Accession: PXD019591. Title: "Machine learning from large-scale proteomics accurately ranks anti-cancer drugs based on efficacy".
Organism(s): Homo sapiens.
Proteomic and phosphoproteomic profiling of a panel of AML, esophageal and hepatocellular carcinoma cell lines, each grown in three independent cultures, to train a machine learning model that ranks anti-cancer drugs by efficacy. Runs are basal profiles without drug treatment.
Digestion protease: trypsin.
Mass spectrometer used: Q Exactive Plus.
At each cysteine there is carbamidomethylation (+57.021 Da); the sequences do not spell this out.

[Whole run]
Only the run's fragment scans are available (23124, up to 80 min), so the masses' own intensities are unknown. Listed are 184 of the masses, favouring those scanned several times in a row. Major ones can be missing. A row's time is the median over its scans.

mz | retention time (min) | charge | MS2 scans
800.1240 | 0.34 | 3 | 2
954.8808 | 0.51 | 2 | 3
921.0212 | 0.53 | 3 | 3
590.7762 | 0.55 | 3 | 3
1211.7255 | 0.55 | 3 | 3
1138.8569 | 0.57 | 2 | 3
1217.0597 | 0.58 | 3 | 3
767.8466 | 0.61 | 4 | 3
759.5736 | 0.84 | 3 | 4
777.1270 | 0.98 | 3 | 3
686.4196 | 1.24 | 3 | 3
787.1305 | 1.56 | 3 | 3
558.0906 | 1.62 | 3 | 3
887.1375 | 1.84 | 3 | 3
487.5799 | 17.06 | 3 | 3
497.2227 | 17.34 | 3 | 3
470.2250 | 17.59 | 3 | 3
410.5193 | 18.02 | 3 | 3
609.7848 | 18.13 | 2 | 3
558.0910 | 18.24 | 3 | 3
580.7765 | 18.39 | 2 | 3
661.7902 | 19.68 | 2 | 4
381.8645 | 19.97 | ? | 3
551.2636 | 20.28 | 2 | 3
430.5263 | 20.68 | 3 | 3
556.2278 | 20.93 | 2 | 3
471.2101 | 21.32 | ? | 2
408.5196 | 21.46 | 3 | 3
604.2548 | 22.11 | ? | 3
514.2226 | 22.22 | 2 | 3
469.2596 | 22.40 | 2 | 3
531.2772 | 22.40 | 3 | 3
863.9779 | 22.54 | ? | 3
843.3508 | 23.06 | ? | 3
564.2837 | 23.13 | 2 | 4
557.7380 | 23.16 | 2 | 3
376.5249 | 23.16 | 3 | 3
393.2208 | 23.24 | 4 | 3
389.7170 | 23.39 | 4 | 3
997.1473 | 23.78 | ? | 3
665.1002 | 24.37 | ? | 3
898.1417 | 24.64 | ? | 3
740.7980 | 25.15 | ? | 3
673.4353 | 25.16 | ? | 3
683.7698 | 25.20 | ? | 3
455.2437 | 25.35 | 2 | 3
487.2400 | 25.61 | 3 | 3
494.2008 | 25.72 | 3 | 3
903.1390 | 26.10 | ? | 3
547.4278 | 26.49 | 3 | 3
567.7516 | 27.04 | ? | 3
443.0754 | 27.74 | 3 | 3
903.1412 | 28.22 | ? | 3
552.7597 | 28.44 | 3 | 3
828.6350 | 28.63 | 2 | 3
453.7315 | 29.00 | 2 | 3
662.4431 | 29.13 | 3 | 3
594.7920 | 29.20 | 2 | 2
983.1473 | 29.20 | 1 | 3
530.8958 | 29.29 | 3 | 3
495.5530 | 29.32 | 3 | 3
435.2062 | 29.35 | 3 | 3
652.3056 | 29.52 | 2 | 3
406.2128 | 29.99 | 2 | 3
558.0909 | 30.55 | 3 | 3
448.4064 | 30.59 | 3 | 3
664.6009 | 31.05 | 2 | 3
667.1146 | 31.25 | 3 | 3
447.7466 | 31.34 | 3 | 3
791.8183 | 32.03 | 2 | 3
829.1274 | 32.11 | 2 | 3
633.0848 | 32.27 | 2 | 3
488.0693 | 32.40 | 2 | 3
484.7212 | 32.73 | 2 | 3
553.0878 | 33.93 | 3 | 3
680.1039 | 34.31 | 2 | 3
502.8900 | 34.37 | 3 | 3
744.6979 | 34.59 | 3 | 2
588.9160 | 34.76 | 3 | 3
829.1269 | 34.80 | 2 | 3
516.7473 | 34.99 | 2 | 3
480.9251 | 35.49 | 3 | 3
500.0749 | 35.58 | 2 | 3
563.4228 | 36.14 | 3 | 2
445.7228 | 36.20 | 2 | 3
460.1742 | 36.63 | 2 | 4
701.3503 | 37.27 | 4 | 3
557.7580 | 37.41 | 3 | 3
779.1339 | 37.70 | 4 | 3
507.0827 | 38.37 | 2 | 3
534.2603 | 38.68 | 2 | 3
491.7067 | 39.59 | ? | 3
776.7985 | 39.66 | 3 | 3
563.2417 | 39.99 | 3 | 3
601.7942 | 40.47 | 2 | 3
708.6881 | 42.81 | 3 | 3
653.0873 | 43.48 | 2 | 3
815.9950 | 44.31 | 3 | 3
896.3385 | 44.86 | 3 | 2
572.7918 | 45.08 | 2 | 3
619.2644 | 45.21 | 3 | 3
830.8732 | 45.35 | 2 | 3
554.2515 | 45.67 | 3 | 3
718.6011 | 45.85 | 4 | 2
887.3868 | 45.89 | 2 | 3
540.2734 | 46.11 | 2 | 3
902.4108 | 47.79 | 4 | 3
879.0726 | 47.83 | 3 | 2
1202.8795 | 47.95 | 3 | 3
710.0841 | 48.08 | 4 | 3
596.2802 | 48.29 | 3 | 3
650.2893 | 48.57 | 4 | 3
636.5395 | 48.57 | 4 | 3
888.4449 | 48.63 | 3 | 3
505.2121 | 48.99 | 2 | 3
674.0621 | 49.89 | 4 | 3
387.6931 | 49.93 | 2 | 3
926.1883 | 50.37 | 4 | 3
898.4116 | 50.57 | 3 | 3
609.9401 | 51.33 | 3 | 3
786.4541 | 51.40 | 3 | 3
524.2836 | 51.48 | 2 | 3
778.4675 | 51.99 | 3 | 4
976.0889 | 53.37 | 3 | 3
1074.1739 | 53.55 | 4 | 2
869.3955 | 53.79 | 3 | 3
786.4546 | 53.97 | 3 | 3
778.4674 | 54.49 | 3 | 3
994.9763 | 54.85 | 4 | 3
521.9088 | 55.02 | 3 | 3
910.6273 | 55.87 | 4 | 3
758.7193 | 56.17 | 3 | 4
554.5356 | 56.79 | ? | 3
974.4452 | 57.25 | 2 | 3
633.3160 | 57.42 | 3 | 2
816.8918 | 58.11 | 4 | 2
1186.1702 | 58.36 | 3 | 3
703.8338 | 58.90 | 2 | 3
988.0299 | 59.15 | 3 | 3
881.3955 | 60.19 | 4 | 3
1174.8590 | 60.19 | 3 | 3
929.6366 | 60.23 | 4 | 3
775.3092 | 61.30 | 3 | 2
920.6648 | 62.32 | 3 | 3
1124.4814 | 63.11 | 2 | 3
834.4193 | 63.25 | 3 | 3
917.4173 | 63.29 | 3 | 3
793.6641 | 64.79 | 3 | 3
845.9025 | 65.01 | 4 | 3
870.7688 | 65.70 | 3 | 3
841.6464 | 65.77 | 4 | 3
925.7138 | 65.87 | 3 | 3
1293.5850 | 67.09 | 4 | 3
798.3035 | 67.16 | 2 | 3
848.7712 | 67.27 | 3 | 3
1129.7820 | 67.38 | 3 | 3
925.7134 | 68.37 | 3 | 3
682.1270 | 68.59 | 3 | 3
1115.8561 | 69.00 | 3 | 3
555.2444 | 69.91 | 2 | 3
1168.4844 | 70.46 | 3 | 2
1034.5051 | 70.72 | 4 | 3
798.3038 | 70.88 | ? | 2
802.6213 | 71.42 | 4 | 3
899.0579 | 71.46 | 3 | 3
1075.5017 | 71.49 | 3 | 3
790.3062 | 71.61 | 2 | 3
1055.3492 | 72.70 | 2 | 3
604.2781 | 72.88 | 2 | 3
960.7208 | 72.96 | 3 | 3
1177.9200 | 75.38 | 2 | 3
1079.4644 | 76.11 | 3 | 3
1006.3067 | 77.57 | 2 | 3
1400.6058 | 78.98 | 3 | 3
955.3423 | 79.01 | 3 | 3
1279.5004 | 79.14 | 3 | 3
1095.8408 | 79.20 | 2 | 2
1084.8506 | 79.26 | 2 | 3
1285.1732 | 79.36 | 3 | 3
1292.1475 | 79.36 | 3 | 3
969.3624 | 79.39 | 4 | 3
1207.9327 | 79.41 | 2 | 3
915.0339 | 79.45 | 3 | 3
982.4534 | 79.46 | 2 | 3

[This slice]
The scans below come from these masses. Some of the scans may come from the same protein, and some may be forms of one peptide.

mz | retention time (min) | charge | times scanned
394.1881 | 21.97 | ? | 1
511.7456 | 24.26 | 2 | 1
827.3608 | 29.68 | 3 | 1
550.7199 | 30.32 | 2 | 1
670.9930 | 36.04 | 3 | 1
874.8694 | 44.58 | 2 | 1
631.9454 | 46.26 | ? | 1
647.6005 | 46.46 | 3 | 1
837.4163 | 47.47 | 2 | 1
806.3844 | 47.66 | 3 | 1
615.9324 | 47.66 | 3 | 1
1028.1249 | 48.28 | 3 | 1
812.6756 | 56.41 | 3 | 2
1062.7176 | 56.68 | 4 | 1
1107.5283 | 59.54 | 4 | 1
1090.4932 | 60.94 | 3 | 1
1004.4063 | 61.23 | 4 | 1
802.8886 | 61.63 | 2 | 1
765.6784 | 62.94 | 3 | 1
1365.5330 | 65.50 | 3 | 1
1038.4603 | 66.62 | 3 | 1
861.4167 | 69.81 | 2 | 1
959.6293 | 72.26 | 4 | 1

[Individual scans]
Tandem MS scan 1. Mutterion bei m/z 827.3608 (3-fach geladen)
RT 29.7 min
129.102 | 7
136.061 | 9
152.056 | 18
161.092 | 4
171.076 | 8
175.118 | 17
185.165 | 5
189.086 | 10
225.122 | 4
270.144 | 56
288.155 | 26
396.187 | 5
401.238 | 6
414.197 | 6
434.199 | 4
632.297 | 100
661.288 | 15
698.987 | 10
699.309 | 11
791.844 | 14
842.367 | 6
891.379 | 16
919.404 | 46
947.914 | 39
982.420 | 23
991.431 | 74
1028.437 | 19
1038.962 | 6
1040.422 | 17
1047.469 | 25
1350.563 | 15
Leading candidate: STVISGPGTGKGS(+79.97)QDHSGDPTSGDR (0.95)
Explained peaks: a2 161.092; b2-H2O 171.076; y1 175.118; b2 189.086; b3-H2O 270.144; b3 288.155; b4 401.238; y4 434.199; y6 632.297; y16-H3PO4 2+ 791.844; y17-H3PO4 2+ 842.367; y9 891.379; y19-H3PO4 2+ 919.404; y20-H3PO4 2+ 947.914; y21-H3PO4 2+ 991.431; y10 1028.437; y21 2+ 1040.422

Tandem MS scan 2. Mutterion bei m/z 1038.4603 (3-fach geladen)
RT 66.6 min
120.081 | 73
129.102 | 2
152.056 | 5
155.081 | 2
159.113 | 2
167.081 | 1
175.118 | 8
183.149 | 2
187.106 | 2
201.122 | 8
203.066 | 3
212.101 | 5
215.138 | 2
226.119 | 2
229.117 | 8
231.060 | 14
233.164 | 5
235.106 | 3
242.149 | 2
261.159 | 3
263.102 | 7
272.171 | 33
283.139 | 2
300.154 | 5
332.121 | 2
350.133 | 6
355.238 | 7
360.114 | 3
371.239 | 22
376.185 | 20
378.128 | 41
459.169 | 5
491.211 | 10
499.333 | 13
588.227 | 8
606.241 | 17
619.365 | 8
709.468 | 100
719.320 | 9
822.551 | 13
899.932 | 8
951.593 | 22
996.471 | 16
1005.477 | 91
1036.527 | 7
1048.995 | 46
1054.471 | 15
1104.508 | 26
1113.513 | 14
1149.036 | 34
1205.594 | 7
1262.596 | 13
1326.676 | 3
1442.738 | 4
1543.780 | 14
Leading candidate: DDFLDLAESPNAS(+79.97)DTECSDEIPLKVPR (0.80); DDFLDLAESPNASDT(+79.97)ECSDEIPLKVPR (0.10); DDFLDLAESPNASDTECS(+79.97)DEIPLKVPR (0.05)
These differ only in where the modification sits.
Explained peaks (first sequence): imm F 120.081; y1 175.118; int. LD-CO 201.122; a2 203.066; int. PN 212.101; int. LD 229.117; b2 231.060; int. FL-CO 233.164; int. DF-CO 235.106; int. FL 261.159; int. DF 263.102; y2 272.171; int. PNA 283.139; int. DLA 300.154; a3 350.133; y6 2+ 355.238; b3-H2O 360.114; y3 371.239; int. DFL 376.185; b3 378.128; b4 491.211; y4 499.333; b5-H2O 588.227; b5 606.241; y6 709.468; b6 719.320; y7 822.551; y16-H3PO4 2+ 899.932; y8 951.593; y18-H3PO4 2+ 1005.477; y19-H3PO4 2+ 1048.995; y18 2+ 1054.471; y20-H3PO4 2+ 1113.513; y21-H3PO4 2+ 1149.036; y12 1442.738; y13 1543.780

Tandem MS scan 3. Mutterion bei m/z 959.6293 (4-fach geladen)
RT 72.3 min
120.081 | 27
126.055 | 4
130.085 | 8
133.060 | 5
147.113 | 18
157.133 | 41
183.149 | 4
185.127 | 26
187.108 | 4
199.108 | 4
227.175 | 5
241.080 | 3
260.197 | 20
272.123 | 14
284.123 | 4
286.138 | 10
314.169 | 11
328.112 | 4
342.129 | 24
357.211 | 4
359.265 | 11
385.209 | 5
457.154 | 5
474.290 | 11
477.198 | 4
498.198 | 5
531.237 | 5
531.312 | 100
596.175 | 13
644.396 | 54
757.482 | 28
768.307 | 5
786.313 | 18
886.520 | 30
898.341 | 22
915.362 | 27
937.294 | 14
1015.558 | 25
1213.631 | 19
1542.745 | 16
Leading candidate: ALENGDADEPS(+79.97)FS(+79.97)DPEDFVDDVS(+79.97)EEELLGDVLK (0.80)
Explained peaks: imm F 120.081; y1-NH3 130.085; y1 147.113; a2 157.133; b2 185.127; int. LL 227.175; y2 260.197; int. GDV 272.123; int. LGD 286.138; b3 314.169; int. DEP 342.129; y3 359.265; int. LGDV 385.209; int. DPED 457.154; y4 474.290; int. DFVD 477.198; y5 531.312; y6 644.396; y7 757.482; b8-H2O 768.307; b8 786.313; y8 886.520; b9-NH3 898.341; b9 915.362; y9 1015.558; y11-H3PO4 1213.631; y14-H3PO4 1542.745

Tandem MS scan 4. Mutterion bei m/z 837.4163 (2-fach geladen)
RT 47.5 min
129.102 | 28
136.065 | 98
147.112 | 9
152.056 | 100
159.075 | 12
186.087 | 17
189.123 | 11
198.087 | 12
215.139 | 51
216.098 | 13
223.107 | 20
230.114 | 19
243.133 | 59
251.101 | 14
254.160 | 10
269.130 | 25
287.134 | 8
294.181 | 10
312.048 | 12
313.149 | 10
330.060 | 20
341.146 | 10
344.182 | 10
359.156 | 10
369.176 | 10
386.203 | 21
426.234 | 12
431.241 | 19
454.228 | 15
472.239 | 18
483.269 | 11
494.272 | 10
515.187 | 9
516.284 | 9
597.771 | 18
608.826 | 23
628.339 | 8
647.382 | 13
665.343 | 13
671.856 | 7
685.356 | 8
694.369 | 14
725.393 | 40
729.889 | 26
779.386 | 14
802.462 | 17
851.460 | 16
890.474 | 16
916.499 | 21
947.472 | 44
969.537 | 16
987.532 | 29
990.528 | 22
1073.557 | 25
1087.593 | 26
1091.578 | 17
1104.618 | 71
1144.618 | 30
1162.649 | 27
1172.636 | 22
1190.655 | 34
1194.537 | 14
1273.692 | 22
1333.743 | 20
Leading candidate: LETGAPRPPATVT(+79.97)NAV (0.99)
Explained peaks: y2 189.123; a2 215.139; int. TGA 230.114; b2 243.133; b3 344.182; int. ETGA 359.156; y4-H3PO4 386.203; b5-H2O 454.228; b5 472.239; b14-H3PO4 2+ 694.369; b7 725.393; b15-H3PO4 2+ 729.889; y9-H3PO4 851.460; b10 990.528; b11-H2O 1073.557; b11 1091.578; y11-H3PO4 1104.618; a12 1162.649; b12-H2O 1172.636; b12 1190.655; b13-H3PO4 1273.692

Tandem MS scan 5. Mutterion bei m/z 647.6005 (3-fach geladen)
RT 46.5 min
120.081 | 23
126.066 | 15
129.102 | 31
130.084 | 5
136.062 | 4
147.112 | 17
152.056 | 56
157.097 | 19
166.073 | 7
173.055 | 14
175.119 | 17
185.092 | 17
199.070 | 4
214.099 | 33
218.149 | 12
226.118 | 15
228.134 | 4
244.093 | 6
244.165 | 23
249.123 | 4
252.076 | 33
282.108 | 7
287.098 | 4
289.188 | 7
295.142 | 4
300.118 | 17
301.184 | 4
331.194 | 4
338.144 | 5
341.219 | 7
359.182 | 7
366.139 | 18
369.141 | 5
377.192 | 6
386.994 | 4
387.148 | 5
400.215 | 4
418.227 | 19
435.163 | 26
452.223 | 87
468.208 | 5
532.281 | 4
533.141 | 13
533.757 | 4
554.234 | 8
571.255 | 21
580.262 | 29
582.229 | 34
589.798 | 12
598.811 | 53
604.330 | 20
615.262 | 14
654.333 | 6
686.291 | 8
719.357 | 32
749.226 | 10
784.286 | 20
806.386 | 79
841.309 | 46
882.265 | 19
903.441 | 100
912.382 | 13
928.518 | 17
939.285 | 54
Leading candidate: (+42.01)-ADHS(+79.97)FSDGVPSDSVEAAK (0.98)
Explained peaks: imm F 120.081; y1-H2O 129.102; y1-NH3 130.084; y1 147.112; int. GV 157.097; int. DG 173.055; int. PS 185.092; y2 218.149; int. PSD-H2O 282.108; y3 289.188; int. PSD 300.118; a3 338.144; b3 366.139; int. PSDS 387.148; y4-H2O 400.215; y4 418.227; b4-H3PO4 435.163; y9 2+ 452.223; b4 533.141; b5-H3PO4 582.229; y6 604.330; int. PSDSVE 615.262; y7 719.357; b6-H2O 749.226; b7-H3PO4 784.286; y8 806.386; b8-H3PO4 841.309; b7 882.265; y9 903.441; b8 939.285

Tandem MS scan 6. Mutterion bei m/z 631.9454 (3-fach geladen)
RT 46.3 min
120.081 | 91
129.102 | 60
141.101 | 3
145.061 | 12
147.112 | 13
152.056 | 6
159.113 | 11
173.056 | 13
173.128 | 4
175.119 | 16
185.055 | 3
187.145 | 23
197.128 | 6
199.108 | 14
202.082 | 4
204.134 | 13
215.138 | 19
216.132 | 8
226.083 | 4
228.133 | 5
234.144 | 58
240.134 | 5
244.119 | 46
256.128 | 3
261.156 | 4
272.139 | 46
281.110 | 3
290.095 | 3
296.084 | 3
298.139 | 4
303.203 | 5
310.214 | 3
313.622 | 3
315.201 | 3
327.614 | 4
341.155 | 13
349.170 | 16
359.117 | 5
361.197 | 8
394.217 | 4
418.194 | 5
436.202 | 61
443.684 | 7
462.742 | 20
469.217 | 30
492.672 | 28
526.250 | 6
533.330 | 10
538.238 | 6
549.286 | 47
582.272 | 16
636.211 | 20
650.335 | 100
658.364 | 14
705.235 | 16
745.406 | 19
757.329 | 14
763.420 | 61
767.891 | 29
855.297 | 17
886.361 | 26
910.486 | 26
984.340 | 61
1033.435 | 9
Leading candidate: RDS(+79.97)QSSNEFLTISDSK (0.95)
Explained peaks: imm F 120.081; y1-H2O 129.102; y1 147.112; int. LT-CO 187.145; int. LT-H2O 197.128; int. SN 202.082; int. LT 215.138; y2-H2O 216.132; y2 234.144; int. SDS 290.095; b5 2+ 327.614; b3-H3PO4 341.155; y3 349.170; y4-H2O 418.194; y4 436.202; b8-H3PO4 2+ 443.684; b4-H3PO4 469.217; b8 2+ 492.672; y5 549.286; b5-H2O 636.211; y6 650.335; y7-H2O 745.406; y7 763.420; b7 855.297; b8-H3PO4 886.361; y8 910.486; b8 984.340; b9-H3PO4 1033.435

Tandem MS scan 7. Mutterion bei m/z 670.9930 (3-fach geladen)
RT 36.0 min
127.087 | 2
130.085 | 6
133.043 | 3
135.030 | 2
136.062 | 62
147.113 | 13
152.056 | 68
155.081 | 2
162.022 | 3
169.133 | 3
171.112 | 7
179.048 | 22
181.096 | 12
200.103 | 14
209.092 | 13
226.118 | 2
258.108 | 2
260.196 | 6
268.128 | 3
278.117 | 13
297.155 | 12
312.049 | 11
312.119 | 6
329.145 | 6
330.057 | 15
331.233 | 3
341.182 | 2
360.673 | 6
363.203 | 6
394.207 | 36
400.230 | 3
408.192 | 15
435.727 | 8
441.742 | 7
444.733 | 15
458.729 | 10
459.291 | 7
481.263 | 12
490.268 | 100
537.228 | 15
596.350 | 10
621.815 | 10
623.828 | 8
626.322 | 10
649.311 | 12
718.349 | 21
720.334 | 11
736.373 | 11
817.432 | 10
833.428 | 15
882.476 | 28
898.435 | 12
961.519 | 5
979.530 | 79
Leading candidate: QPAQELS(+79.97)PTPGGTAHQALK (0.90); QPAQELSPT(+79.97)PGGTAHQALK (0.05)
These differ only in where the modification sits.
Explained peaks (first sequence): int. PG-CO 127.087; y1-NH3 130.085; y1 147.113; int. PG 155.081; int. AQ 200.103; b2-NH3 209.092; b2 226.118; int. QE 258.108; y2 260.196; b3 297.155; int. AQE 329.145; y3 331.233; y9 2+ 441.742; y4 459.291; y10-H2O 2+ 481.263; y10 2+ 490.268; b5-NH3 537.228; y5 596.350; y13-H3PO4 2+ 623.828; y9 882.476; y10-H2O 961.519; y10 979.530

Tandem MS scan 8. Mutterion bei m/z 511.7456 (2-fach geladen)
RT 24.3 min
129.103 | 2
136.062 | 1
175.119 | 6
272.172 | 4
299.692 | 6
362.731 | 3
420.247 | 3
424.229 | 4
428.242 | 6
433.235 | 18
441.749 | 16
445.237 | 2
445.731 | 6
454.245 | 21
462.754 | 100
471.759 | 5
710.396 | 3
Leading candidate: not identified

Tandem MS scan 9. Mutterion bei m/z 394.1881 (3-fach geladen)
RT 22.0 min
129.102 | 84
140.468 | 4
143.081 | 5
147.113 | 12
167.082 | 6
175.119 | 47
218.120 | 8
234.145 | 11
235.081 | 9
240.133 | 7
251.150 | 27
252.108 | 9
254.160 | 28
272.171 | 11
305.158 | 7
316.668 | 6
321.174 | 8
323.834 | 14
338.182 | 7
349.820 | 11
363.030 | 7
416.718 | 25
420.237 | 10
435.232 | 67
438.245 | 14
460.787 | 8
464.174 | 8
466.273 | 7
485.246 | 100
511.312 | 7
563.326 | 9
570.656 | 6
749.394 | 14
Leading candidate: IHT(+79.97)GEKPYR (0.80); LHT(+79.97)GEKPYR (0.15)
Leucine and isoleucine cannot be told apart here.
Explained peaks (first sequence): y1 175.119; y3 2+ 218.120; b2 251.150; y2 338.182; y7-H3PO4 2+ 416.718; y3 435.232; y8-H3PO4 2+ 485.246; y4 563.326; y6 749.394

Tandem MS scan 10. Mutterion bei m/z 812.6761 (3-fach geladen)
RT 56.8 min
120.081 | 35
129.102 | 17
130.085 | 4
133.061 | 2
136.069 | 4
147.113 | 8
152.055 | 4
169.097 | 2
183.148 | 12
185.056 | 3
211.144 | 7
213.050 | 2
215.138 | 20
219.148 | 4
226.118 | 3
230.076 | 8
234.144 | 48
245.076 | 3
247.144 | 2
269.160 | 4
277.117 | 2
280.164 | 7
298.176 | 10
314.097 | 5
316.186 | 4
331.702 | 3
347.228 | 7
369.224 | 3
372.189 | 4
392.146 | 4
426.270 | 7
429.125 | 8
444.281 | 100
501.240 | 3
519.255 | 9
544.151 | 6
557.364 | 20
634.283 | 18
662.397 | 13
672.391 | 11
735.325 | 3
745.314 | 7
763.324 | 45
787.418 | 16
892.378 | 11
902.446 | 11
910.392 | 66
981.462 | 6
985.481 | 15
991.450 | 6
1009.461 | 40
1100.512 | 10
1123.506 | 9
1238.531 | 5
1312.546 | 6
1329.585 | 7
Leading candidate: KGGEFDEFVNDDT(+79.97)DDDLPISK (0.99)
Explained peaks: imm F 120.081; y1-H2O 129.102; y1-NH3 130.085; y1 147.113; b2-NH3 169.097; int. LP-CO 183.148; int. LP 211.144; int. FV-CO 219.148; b3-NH3 226.118; int. ND 230.076; y2 234.144; int. DE 245.076; int. FV 247.144; int. EF 277.117; int. PIS-H2O 280.164; int. PIS 298.176; y3 347.228; b4 372.189; int. EFD 392.146; y4-H2O 426.270; y4 444.281; b5-H2O 501.240; b5 519.255; y5 557.364; b6 634.283; y6 672.391; a7 735.325; b7-H2O 745.314; b7 763.324; y7 787.418; b8-H2O 892.378; y8 902.446; b8 910.392; a9 981.462; y9-H3PO4 985.481; b9-H2O 991.450; b9 1009.461; y10-H3PO4 1100.512; b10 1123.506; b11 1238.531; y12-H3PO4 1329.585

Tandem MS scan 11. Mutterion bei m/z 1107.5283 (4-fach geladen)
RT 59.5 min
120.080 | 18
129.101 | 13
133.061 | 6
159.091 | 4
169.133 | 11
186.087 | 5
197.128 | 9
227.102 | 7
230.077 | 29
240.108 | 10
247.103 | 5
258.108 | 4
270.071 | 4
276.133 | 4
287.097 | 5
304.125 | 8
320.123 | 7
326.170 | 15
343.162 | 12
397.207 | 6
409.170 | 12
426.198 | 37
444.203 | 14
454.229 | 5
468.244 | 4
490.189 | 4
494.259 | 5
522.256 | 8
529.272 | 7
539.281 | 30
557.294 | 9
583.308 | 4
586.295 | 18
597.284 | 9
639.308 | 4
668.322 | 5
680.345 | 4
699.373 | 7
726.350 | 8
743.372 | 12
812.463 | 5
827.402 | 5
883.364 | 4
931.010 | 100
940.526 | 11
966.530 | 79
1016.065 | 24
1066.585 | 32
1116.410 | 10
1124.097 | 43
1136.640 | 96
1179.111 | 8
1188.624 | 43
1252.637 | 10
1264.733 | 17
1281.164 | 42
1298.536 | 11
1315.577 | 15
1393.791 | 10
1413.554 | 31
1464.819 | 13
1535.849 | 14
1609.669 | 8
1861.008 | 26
Leading candidate: no confident match

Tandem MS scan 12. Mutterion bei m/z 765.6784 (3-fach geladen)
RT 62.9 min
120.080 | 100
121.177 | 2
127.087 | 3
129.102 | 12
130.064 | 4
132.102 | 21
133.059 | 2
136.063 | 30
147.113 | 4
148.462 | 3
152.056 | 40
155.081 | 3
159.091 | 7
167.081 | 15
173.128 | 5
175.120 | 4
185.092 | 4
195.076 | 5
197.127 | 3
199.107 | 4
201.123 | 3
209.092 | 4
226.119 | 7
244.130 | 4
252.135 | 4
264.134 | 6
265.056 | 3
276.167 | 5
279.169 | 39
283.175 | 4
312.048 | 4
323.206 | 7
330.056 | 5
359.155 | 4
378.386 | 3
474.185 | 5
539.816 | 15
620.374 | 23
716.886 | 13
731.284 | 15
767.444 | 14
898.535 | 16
Leading candidate: DKDDQEWES(+79.97)PSPPKPTVFI (0.65); DKDDQEWESPS(+79.97)PPKPTVFI (0.25)
These differ only in where the modification sits.
Explained peaks (first sequence): imm F 120.080; y1 132.102; imm W 159.091; int. PS-H2O 167.081; int. TV-CO 173.128; int. PS 185.092; int. PT 199.107; int. TV 201.123; b2-H2O 226.119; b2 244.130; int. S(+79.97)P 265.056; y2 279.169; int. PPK 323.206; b3 359.155; b4 474.185; int. PPKPTV 620.374; b6 731.284; y8 898.535

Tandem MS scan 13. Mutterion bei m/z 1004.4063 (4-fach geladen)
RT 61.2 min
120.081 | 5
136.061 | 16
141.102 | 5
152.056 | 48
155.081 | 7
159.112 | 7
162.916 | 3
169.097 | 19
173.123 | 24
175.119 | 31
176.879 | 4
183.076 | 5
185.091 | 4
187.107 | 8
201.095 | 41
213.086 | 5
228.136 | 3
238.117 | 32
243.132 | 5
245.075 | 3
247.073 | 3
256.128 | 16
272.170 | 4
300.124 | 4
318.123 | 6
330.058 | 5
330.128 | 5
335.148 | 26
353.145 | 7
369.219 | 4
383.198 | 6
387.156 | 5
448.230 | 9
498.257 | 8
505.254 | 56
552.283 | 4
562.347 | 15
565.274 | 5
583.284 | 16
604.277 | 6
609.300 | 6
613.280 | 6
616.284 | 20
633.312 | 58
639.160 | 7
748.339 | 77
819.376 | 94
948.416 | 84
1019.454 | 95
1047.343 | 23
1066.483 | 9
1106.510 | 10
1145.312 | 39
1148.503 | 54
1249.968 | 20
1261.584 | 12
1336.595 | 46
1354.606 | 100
Leading candidate: EAPERPSLEDTEPSDS(+79.97)GDEMMDPASLEAEADQGLCR (0.35); EAPERPSLEDTEPS(+79.97)DSGDEMMDPASLEAEADQGLCR (0.25); EAPERPS(+79.97)LEDTEPSDSGDEMMDPASLEAEADQGLCR (0.15); EAPERPSLEDTEPSDSGDEMMDPAS(+79.97)LEAEADQGLCR (0.10)
These differ only in where the modification sits.
Explained peaks (first sequence): int. AP-CO 141.102; int. AP 169.097; y1 175.119; b2-H2O 183.076; int. PS 185.091; int. DP 213.086; int. PAS-H2O 238.117; int. LE 243.132; int. ED 245.075; int. MD 247.073; int. PAS 256.128; y2-NH3 318.123; int. EAE 330.128; y2 335.148; y3 448.230; int. PASLE 498.257; y4 505.254; b5-H2O 565.274; b5 583.284; b11-H2O 2+ 604.277; b11 2+ 613.280; y5-NH3 616.284; y5 633.312; int. PSDS(+79.97)GD 639.160; y6 748.339; y7 819.376; y8 948.416; y9 1019.454; b10-H2O 1106.510; y10 1148.503; b22 2+ 1249.968; y11 1261.584; b12-H2O 1336.595; b12 1354.606

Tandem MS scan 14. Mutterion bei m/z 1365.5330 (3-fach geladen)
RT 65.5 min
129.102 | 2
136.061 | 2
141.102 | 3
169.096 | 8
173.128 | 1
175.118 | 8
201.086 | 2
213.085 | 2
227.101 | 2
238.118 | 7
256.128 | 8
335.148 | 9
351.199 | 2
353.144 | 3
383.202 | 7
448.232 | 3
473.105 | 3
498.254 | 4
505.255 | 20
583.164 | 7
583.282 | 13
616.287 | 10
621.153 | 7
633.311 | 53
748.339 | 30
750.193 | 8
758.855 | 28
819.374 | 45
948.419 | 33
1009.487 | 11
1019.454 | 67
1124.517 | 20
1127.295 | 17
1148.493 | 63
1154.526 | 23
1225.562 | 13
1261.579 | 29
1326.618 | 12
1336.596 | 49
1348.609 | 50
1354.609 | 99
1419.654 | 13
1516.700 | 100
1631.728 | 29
Leading candidate: EAPERPSLEDTEPS(+79.97)DS(+79.97)GDEMMDPASLEAEADQGLCR (0.98)
Explained peaks: int. AP-CO 141.102; int. AP 169.096; y1 175.118; b2 201.086; int. DP 213.085; int. PE 227.101; int. PAS-H2O 238.118; int. PAS 256.128; y2 335.148; int. PER 383.202; y3 448.232; int. PASLE 498.254; y4 505.255; b5 583.282; y5-NH3 616.287; y5 633.311; y6 748.339; y14 2+ 758.855; y7 819.374; y8 948.419; b9 1009.487; y9 1019.454; b10 1124.517; y10 1148.493; b11 1225.562; y11 1261.579; a12 1326.618; b12-H2O 1336.596; y12 1348.609; b12 1354.609; y13 1419.654; y14 1516.700; y15 1631.728

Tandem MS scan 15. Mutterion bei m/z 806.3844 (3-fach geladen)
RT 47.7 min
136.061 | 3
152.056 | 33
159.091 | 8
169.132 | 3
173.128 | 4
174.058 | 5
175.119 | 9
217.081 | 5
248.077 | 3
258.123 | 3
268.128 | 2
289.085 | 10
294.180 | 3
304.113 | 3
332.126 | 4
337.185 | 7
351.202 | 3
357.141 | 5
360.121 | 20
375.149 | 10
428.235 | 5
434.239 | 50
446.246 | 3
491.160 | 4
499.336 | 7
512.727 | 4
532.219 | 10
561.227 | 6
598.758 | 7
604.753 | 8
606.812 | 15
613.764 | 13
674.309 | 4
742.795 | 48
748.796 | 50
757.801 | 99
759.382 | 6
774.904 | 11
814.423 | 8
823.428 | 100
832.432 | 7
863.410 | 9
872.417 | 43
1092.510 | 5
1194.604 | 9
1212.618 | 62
Leading candidate: not identified

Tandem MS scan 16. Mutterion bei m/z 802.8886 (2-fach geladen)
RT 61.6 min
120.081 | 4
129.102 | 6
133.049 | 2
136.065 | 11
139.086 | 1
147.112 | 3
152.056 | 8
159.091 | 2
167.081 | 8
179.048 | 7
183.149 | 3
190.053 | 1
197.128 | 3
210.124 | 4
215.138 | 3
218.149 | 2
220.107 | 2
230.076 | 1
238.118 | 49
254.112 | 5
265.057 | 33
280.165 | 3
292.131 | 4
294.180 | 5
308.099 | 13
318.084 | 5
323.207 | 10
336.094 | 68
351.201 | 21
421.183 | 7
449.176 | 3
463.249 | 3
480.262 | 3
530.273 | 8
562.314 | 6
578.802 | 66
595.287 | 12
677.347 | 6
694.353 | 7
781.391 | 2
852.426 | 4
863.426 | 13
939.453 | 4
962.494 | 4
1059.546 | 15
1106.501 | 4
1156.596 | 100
Leading candidate: S(+79.97)PALPPVWDVSASAK (0.99)
Explained peaks: y1-H2O 129.102; y1 147.112; imm W 159.091; b2-H3PO4 167.081; int. PV 197.128; y2 218.149; b3-H3PO4 238.118; b2 265.057; int. PPV 294.180; a3 308.099; b3-H2O 318.084; b3 336.094; b4-H3PO4 351.201; a4 421.183; b4 449.176; y5 463.249; int. PPVW 480.262; y10 2+ 530.273; y6 562.314; y11 2+ 578.802; int. PPVWD 595.287; y7 677.347; int. PPVWDV 694.353; y8 863.426; y9 962.494; y10 1059.546; y11 1156.596

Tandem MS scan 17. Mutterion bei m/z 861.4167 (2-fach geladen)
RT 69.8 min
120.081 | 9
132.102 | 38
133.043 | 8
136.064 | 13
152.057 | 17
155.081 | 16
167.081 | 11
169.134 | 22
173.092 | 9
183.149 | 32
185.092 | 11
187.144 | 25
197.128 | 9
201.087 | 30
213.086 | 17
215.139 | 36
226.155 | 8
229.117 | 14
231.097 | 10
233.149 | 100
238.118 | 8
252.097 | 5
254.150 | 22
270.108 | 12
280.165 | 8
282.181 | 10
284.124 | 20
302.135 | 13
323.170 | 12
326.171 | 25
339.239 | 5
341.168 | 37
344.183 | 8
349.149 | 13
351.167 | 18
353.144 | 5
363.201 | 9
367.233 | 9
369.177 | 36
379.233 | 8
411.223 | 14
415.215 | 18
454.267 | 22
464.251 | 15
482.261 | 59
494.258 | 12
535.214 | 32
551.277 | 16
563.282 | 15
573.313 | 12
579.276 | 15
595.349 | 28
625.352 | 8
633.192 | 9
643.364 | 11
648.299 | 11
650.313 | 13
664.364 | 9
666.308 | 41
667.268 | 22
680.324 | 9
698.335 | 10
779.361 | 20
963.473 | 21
Leading candidate: IDGPVISEST(+79.97)PIAETI (0.55); IDGPVISES(+79.97)TPIAETI (0.25); IDGPVIS(+79.97)ESTPIAETI (0.05)
These differ only in where the modification sits.
Explained peaks (first sequence): y1 132.102; y2-H2O 215.139; b2 229.117; y2 233.149; int. GPV 254.150; int. DGP 270.108; int. PIA 282.181; int. AET-H2O 284.124; int. AET 302.135; y3-H2O 344.183; int. GPVI 367.233; int. DGPV 369.177; int. PIAE 411.223; y4-H2O 415.215; a5 454.267; b5-H2O 464.251; b5 482.261; b6 595.349; y6-H2O 625.352; y6 643.364; b7-H2O 664.364

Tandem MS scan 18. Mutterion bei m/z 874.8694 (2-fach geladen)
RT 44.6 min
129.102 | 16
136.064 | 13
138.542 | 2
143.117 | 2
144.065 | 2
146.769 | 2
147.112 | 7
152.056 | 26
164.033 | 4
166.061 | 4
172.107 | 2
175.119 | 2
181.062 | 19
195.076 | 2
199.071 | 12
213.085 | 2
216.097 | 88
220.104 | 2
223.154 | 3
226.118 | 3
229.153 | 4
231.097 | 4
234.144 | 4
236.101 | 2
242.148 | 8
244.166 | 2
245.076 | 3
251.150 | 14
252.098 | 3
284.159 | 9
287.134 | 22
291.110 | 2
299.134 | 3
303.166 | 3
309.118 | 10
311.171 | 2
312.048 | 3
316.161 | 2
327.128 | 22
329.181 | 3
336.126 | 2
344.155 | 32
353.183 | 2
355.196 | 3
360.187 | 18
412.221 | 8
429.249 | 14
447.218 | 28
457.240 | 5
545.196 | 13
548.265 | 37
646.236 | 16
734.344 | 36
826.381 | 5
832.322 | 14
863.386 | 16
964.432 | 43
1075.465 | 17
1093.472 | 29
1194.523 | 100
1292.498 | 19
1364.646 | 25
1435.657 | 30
Leading candidate: SQAGITETEWTSGS(+79.97)SK (0.90); SQAGITETEWTSGSS(+79.97)K (0.05)
These differ only in where the modification sits.
Explained peaks (first sequence): y1-H2O 129.102; y1 147.112; b2-NH3 199.071; int. TE-H2O 213.085; b2 216.097; int. TE 231.097; y2 234.144; int. AGI 242.148; b3 287.134; y3-H3PO4 303.166; a4 316.161; b4-NH3 327.128; b4 344.155; y4-H3PO4 360.187; y5-H3PO4 447.218; b5 457.240; y5 545.196; y6-H3PO4 548.265; y6 646.236; y7-H3PO4 734.344; y7 832.322; y8-H3PO4 863.386; y9-H3PO4 964.432; y10-H3PO4 1093.472; y11-H3PO4 1194.523; y11 1292.498; y14-H3PO4 1435.657

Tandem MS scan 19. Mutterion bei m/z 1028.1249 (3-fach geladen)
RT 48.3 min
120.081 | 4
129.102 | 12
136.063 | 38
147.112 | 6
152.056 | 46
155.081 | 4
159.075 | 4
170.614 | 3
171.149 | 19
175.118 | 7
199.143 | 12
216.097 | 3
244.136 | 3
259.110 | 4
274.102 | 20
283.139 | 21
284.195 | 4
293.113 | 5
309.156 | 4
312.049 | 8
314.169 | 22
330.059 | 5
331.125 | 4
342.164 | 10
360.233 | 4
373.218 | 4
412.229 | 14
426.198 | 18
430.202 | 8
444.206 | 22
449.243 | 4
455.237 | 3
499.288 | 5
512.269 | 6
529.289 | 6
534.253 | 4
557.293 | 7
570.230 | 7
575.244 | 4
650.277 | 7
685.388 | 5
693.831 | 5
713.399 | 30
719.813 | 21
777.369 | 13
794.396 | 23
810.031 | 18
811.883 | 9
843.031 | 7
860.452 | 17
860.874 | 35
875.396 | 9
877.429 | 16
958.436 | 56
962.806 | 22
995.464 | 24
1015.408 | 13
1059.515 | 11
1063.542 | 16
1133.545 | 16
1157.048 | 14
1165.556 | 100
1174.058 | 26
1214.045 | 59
Leading candidate: TGDLGIPPNPEDRS(+79.97)PS(+79.97)PEPIYNSEGKR (0.70); TGDLGIPPNPEDRSPS(+79.97)PEPIY(+79.97)NSEGKR (0.05)
These differ only in where the modification sits.
Explained peaks (first sequence): b2 159.075; y1 175.118; b3 274.102; y3 360.233; b5-H2O 426.198; b5 444.206; b6 557.293; y12-H2O 2+ 719.813; parent-H3PO4 3+ 995.464; y9 1063.542

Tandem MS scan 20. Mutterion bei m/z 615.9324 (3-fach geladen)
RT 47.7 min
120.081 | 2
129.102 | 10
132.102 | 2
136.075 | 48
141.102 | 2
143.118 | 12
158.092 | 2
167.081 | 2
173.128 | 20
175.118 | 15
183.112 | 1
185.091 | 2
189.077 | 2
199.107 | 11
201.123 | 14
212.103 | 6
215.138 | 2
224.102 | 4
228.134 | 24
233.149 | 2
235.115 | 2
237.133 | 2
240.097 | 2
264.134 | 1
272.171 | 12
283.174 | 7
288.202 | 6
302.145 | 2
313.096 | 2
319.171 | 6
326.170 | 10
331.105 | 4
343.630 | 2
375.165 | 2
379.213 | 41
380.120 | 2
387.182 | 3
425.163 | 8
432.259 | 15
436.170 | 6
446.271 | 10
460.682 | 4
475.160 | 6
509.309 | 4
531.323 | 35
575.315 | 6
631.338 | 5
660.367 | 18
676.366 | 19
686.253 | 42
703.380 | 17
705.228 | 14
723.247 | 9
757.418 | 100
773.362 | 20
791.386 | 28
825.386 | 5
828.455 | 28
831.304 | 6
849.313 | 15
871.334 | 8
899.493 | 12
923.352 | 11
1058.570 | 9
Leading candidate: TSCGS(+79.97)PNYAAPEVISGR (0.55); T(+79.97)SCGSPNYAAPEVISGR (0.25); TS(+79.97)CGSPNYAAPEVISGR (0.20)
These differ only in where the modification sits.
Explained peaks (first sequence): imm Y 136.075; y1-NH3 158.092; int. IS-CO 173.128; y1 175.118; int. IS-H2O 183.112; int. IS 201.123; int. PN 212.103; y3-NH3 302.145; y3 319.171; int. PEV 326.170; b3-H2O 331.105; int. PNY 375.165; y7 2+ 379.213; y4 432.259; b5-H3PO4 475.160; y5 531.323; y6 660.367; b7-H3PO4 686.253; y7 757.418; y8 828.455; b8-H3PO4 849.313; y9 899.493

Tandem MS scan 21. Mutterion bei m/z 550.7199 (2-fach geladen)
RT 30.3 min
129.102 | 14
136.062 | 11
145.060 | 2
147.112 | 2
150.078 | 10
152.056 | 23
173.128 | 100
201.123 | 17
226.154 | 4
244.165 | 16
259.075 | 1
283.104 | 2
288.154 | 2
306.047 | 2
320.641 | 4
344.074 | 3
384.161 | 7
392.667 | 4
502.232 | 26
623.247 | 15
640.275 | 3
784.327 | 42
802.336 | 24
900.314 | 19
Leading candidate: unidentified

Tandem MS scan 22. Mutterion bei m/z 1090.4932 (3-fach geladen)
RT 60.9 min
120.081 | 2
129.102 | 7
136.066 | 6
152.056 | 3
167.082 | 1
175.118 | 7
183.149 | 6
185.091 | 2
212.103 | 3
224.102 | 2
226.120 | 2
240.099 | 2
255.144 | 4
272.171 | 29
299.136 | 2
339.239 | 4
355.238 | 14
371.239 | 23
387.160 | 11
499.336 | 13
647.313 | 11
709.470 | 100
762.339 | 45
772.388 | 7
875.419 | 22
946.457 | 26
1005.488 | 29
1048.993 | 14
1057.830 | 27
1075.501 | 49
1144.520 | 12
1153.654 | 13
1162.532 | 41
Leading candidate: RDDFLDLAESPNAS(+79.97)DTECSDEIPLKVPR (0.85); RDDFLDLAES(+79.97)PNASDTECSDEIPLKVPR (0.05)
These differ only in where the modification sits.
Explained peaks (first sequence): imm F 120.081; int. SP-H2O 167.082; y1 175.118; int. SP 185.091; int. PN 212.103; y2-NH3 255.144; y2 272.171; int. SPN 299.136; int. PLK 339.239; y6 2+ 355.238; y3 371.239; b3 387.160; y4 499.336; b5 647.313; y6 709.470; b6 762.339; y13 2+ 772.388; b7 875.419; b8 946.457; y18-H3PO4 2+ 1005.488; y19-H3PO4 2+ 1048.993; parent-H3PO4 3+ 1057.830; b9 1075.501; b10-H2O 1144.520; y10 1153.654; b10 1162.532

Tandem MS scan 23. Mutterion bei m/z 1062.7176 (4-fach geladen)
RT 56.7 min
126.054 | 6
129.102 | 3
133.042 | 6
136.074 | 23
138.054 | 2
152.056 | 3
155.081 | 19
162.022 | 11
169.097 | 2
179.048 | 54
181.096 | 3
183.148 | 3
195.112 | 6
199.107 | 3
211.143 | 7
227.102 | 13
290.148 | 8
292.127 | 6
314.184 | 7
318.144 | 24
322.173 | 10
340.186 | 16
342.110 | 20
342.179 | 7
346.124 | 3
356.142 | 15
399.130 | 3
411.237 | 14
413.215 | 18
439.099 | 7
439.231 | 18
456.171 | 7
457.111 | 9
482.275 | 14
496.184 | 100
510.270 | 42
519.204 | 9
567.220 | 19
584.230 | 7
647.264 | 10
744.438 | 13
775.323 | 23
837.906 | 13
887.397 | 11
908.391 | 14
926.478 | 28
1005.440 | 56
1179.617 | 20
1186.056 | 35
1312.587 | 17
Leading candidate: ALSS(+79.97)QESKPEHQGLAEPENDQLPEEYQQPPPFAPGYC (0.30); ALSSQES(+79.97)KPEHQGLAEPENDQLPEEYQQPPPFAPGYC (0.30); ALS(+79.97)SQESKPEHQGLAEPENDQLPEEYQQPPPFAPGYC (0.25)
These differ only in where the modification sits.
Explained peaks (first sequence): imm C(cam) 133.042; imm Y 136.074; int. PG 155.081; int. AP 169.097; y1 179.048; int. LP-CO 183.148; int. PP 195.112; int. PE-CO 199.107; int. LP 211.143; int. PE 227.102; int. YQ 292.127; int. PGY 318.144; int. LPE-H2O 322.173; int. LPE 340.186; y2 342.110; int. PPF 342.179; int. EPE 356.142; y3 399.130; int. PPFA 413.215; int. PPPF 439.231; int. PEND 456.171; y4 496.184; int. PPPFA 510.270; int. PEEY 519.204; b5 567.220; int. PENDQ 584.230; int. PEEYQ 647.264; int. PEEYQQ 775.323; b16-H3PO4 2+ 837.906; y8 908.391; y9 1005.440; b22-H3PO4 2+ 1186.056

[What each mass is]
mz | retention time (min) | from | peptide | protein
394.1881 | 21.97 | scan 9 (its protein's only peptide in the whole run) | IHT(+79.97)GEKPYR (I or L uncertain) | ZNF354A (or a close relative) (rests on one peptide)
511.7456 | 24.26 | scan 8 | unknown | -
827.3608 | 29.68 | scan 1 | STVISGPGTGKGS(+79.97)QDHSGDPTSGDR | HSH2D
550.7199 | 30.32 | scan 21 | unknown | -
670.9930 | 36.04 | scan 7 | QPAQELS(+79.97)PTPGGTAHQALK (site uncertain) | CEP131
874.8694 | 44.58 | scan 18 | SQAGITETEWTSGS(+79.97)SK (site uncertain) | TMPO
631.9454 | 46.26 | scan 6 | RDS(+79.97)QSSNEFLTISDSK | BMP2K
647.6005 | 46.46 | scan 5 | (+42.01)-ADHS(+79.97)FSDGVPSDSVEAAK | NAP1L4
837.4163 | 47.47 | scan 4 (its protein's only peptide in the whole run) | LETGAPRPPATVT(+79.97)NAV | AP1M1 (rests on one peptide)
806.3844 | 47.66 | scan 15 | unknown | -
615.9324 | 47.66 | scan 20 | TSCGS(+79.97)PNYAAPEVISGR (site uncertain) | PRKAA1 (or a close relative)
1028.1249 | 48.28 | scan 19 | TGDLGIPPNPEDRS(+79.97)PS(+79.97)PEPIYNSEGKR (uncertain) | SF1 (or a close relative), if the peptide is right
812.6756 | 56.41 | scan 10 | KGGEFDEFVNDDT(+79.97)DDDLPISK | CTR9
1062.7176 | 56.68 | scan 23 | ALSS(+79.97)QESKPEHQGLAEPENDQLPEEYQQPPPFAPGYC (site uncertain) | HSH2D
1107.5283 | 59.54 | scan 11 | unknown | -
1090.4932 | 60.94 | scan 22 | RDDFLDLAESPNAS(+79.97)DTECSDEIPLKVPR (site uncertain) | GRAMD4
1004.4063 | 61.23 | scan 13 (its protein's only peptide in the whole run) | EAPERPSLEDTEPSDS(+79.97)GDEMMDPASLEAEADQGLCR (site uncertain) | NSMCE4A (rests on one peptide)
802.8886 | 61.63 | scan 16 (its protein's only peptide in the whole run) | S(+79.97)PALPPVWDVSASAK | DLX6 (rests on one peptide)
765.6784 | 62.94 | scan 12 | DKDDQEWES(+79.97)PSPPKPTVFI (site uncertain) | DAP
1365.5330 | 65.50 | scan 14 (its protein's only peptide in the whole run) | EAPERPSLEDTEPS(+79.97)DS(+79.97)GDEMMDPASLEAEADQGLCR | NSMCE4A (rests on one peptide)
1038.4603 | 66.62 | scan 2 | DDFLDLAESPNAS(+79.97)DTECSDEIPLKVPR (site uncertain) | GRAMD4
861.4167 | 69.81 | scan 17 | IDGPVISEST(+79.97)PIAETI (site uncertain) | TMPO
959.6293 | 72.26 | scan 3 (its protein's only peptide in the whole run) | ALENGDADEPS(+79.97)FS(+79.97)DPEDFVDDVS(+79.97)EEELLGDVLK (uncertain) | EIF3B, if the peptide is right (rests on one peptide)

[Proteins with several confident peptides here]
- Scans 1 and 23: 2 peptides of Hematopoietic SH2 domain-containing protein (HSH2D, Q96JZ2). These scans cover residues 239-263 and 316-352 of its 352 residues.
- Scans 2 and 22: 2 peptides of GRAM domain-containing protein 4 (GRAMD4, Q6IC98). These scans cover residues 15-42 of its 578 residues.
- Scans 17 and 18: 2 peptides of Lamina-associated polypeptide 2, isoforms beta/gamma (TMPO, P42167). These scans cover residues 224-239 and 270-285 of its 454 residues.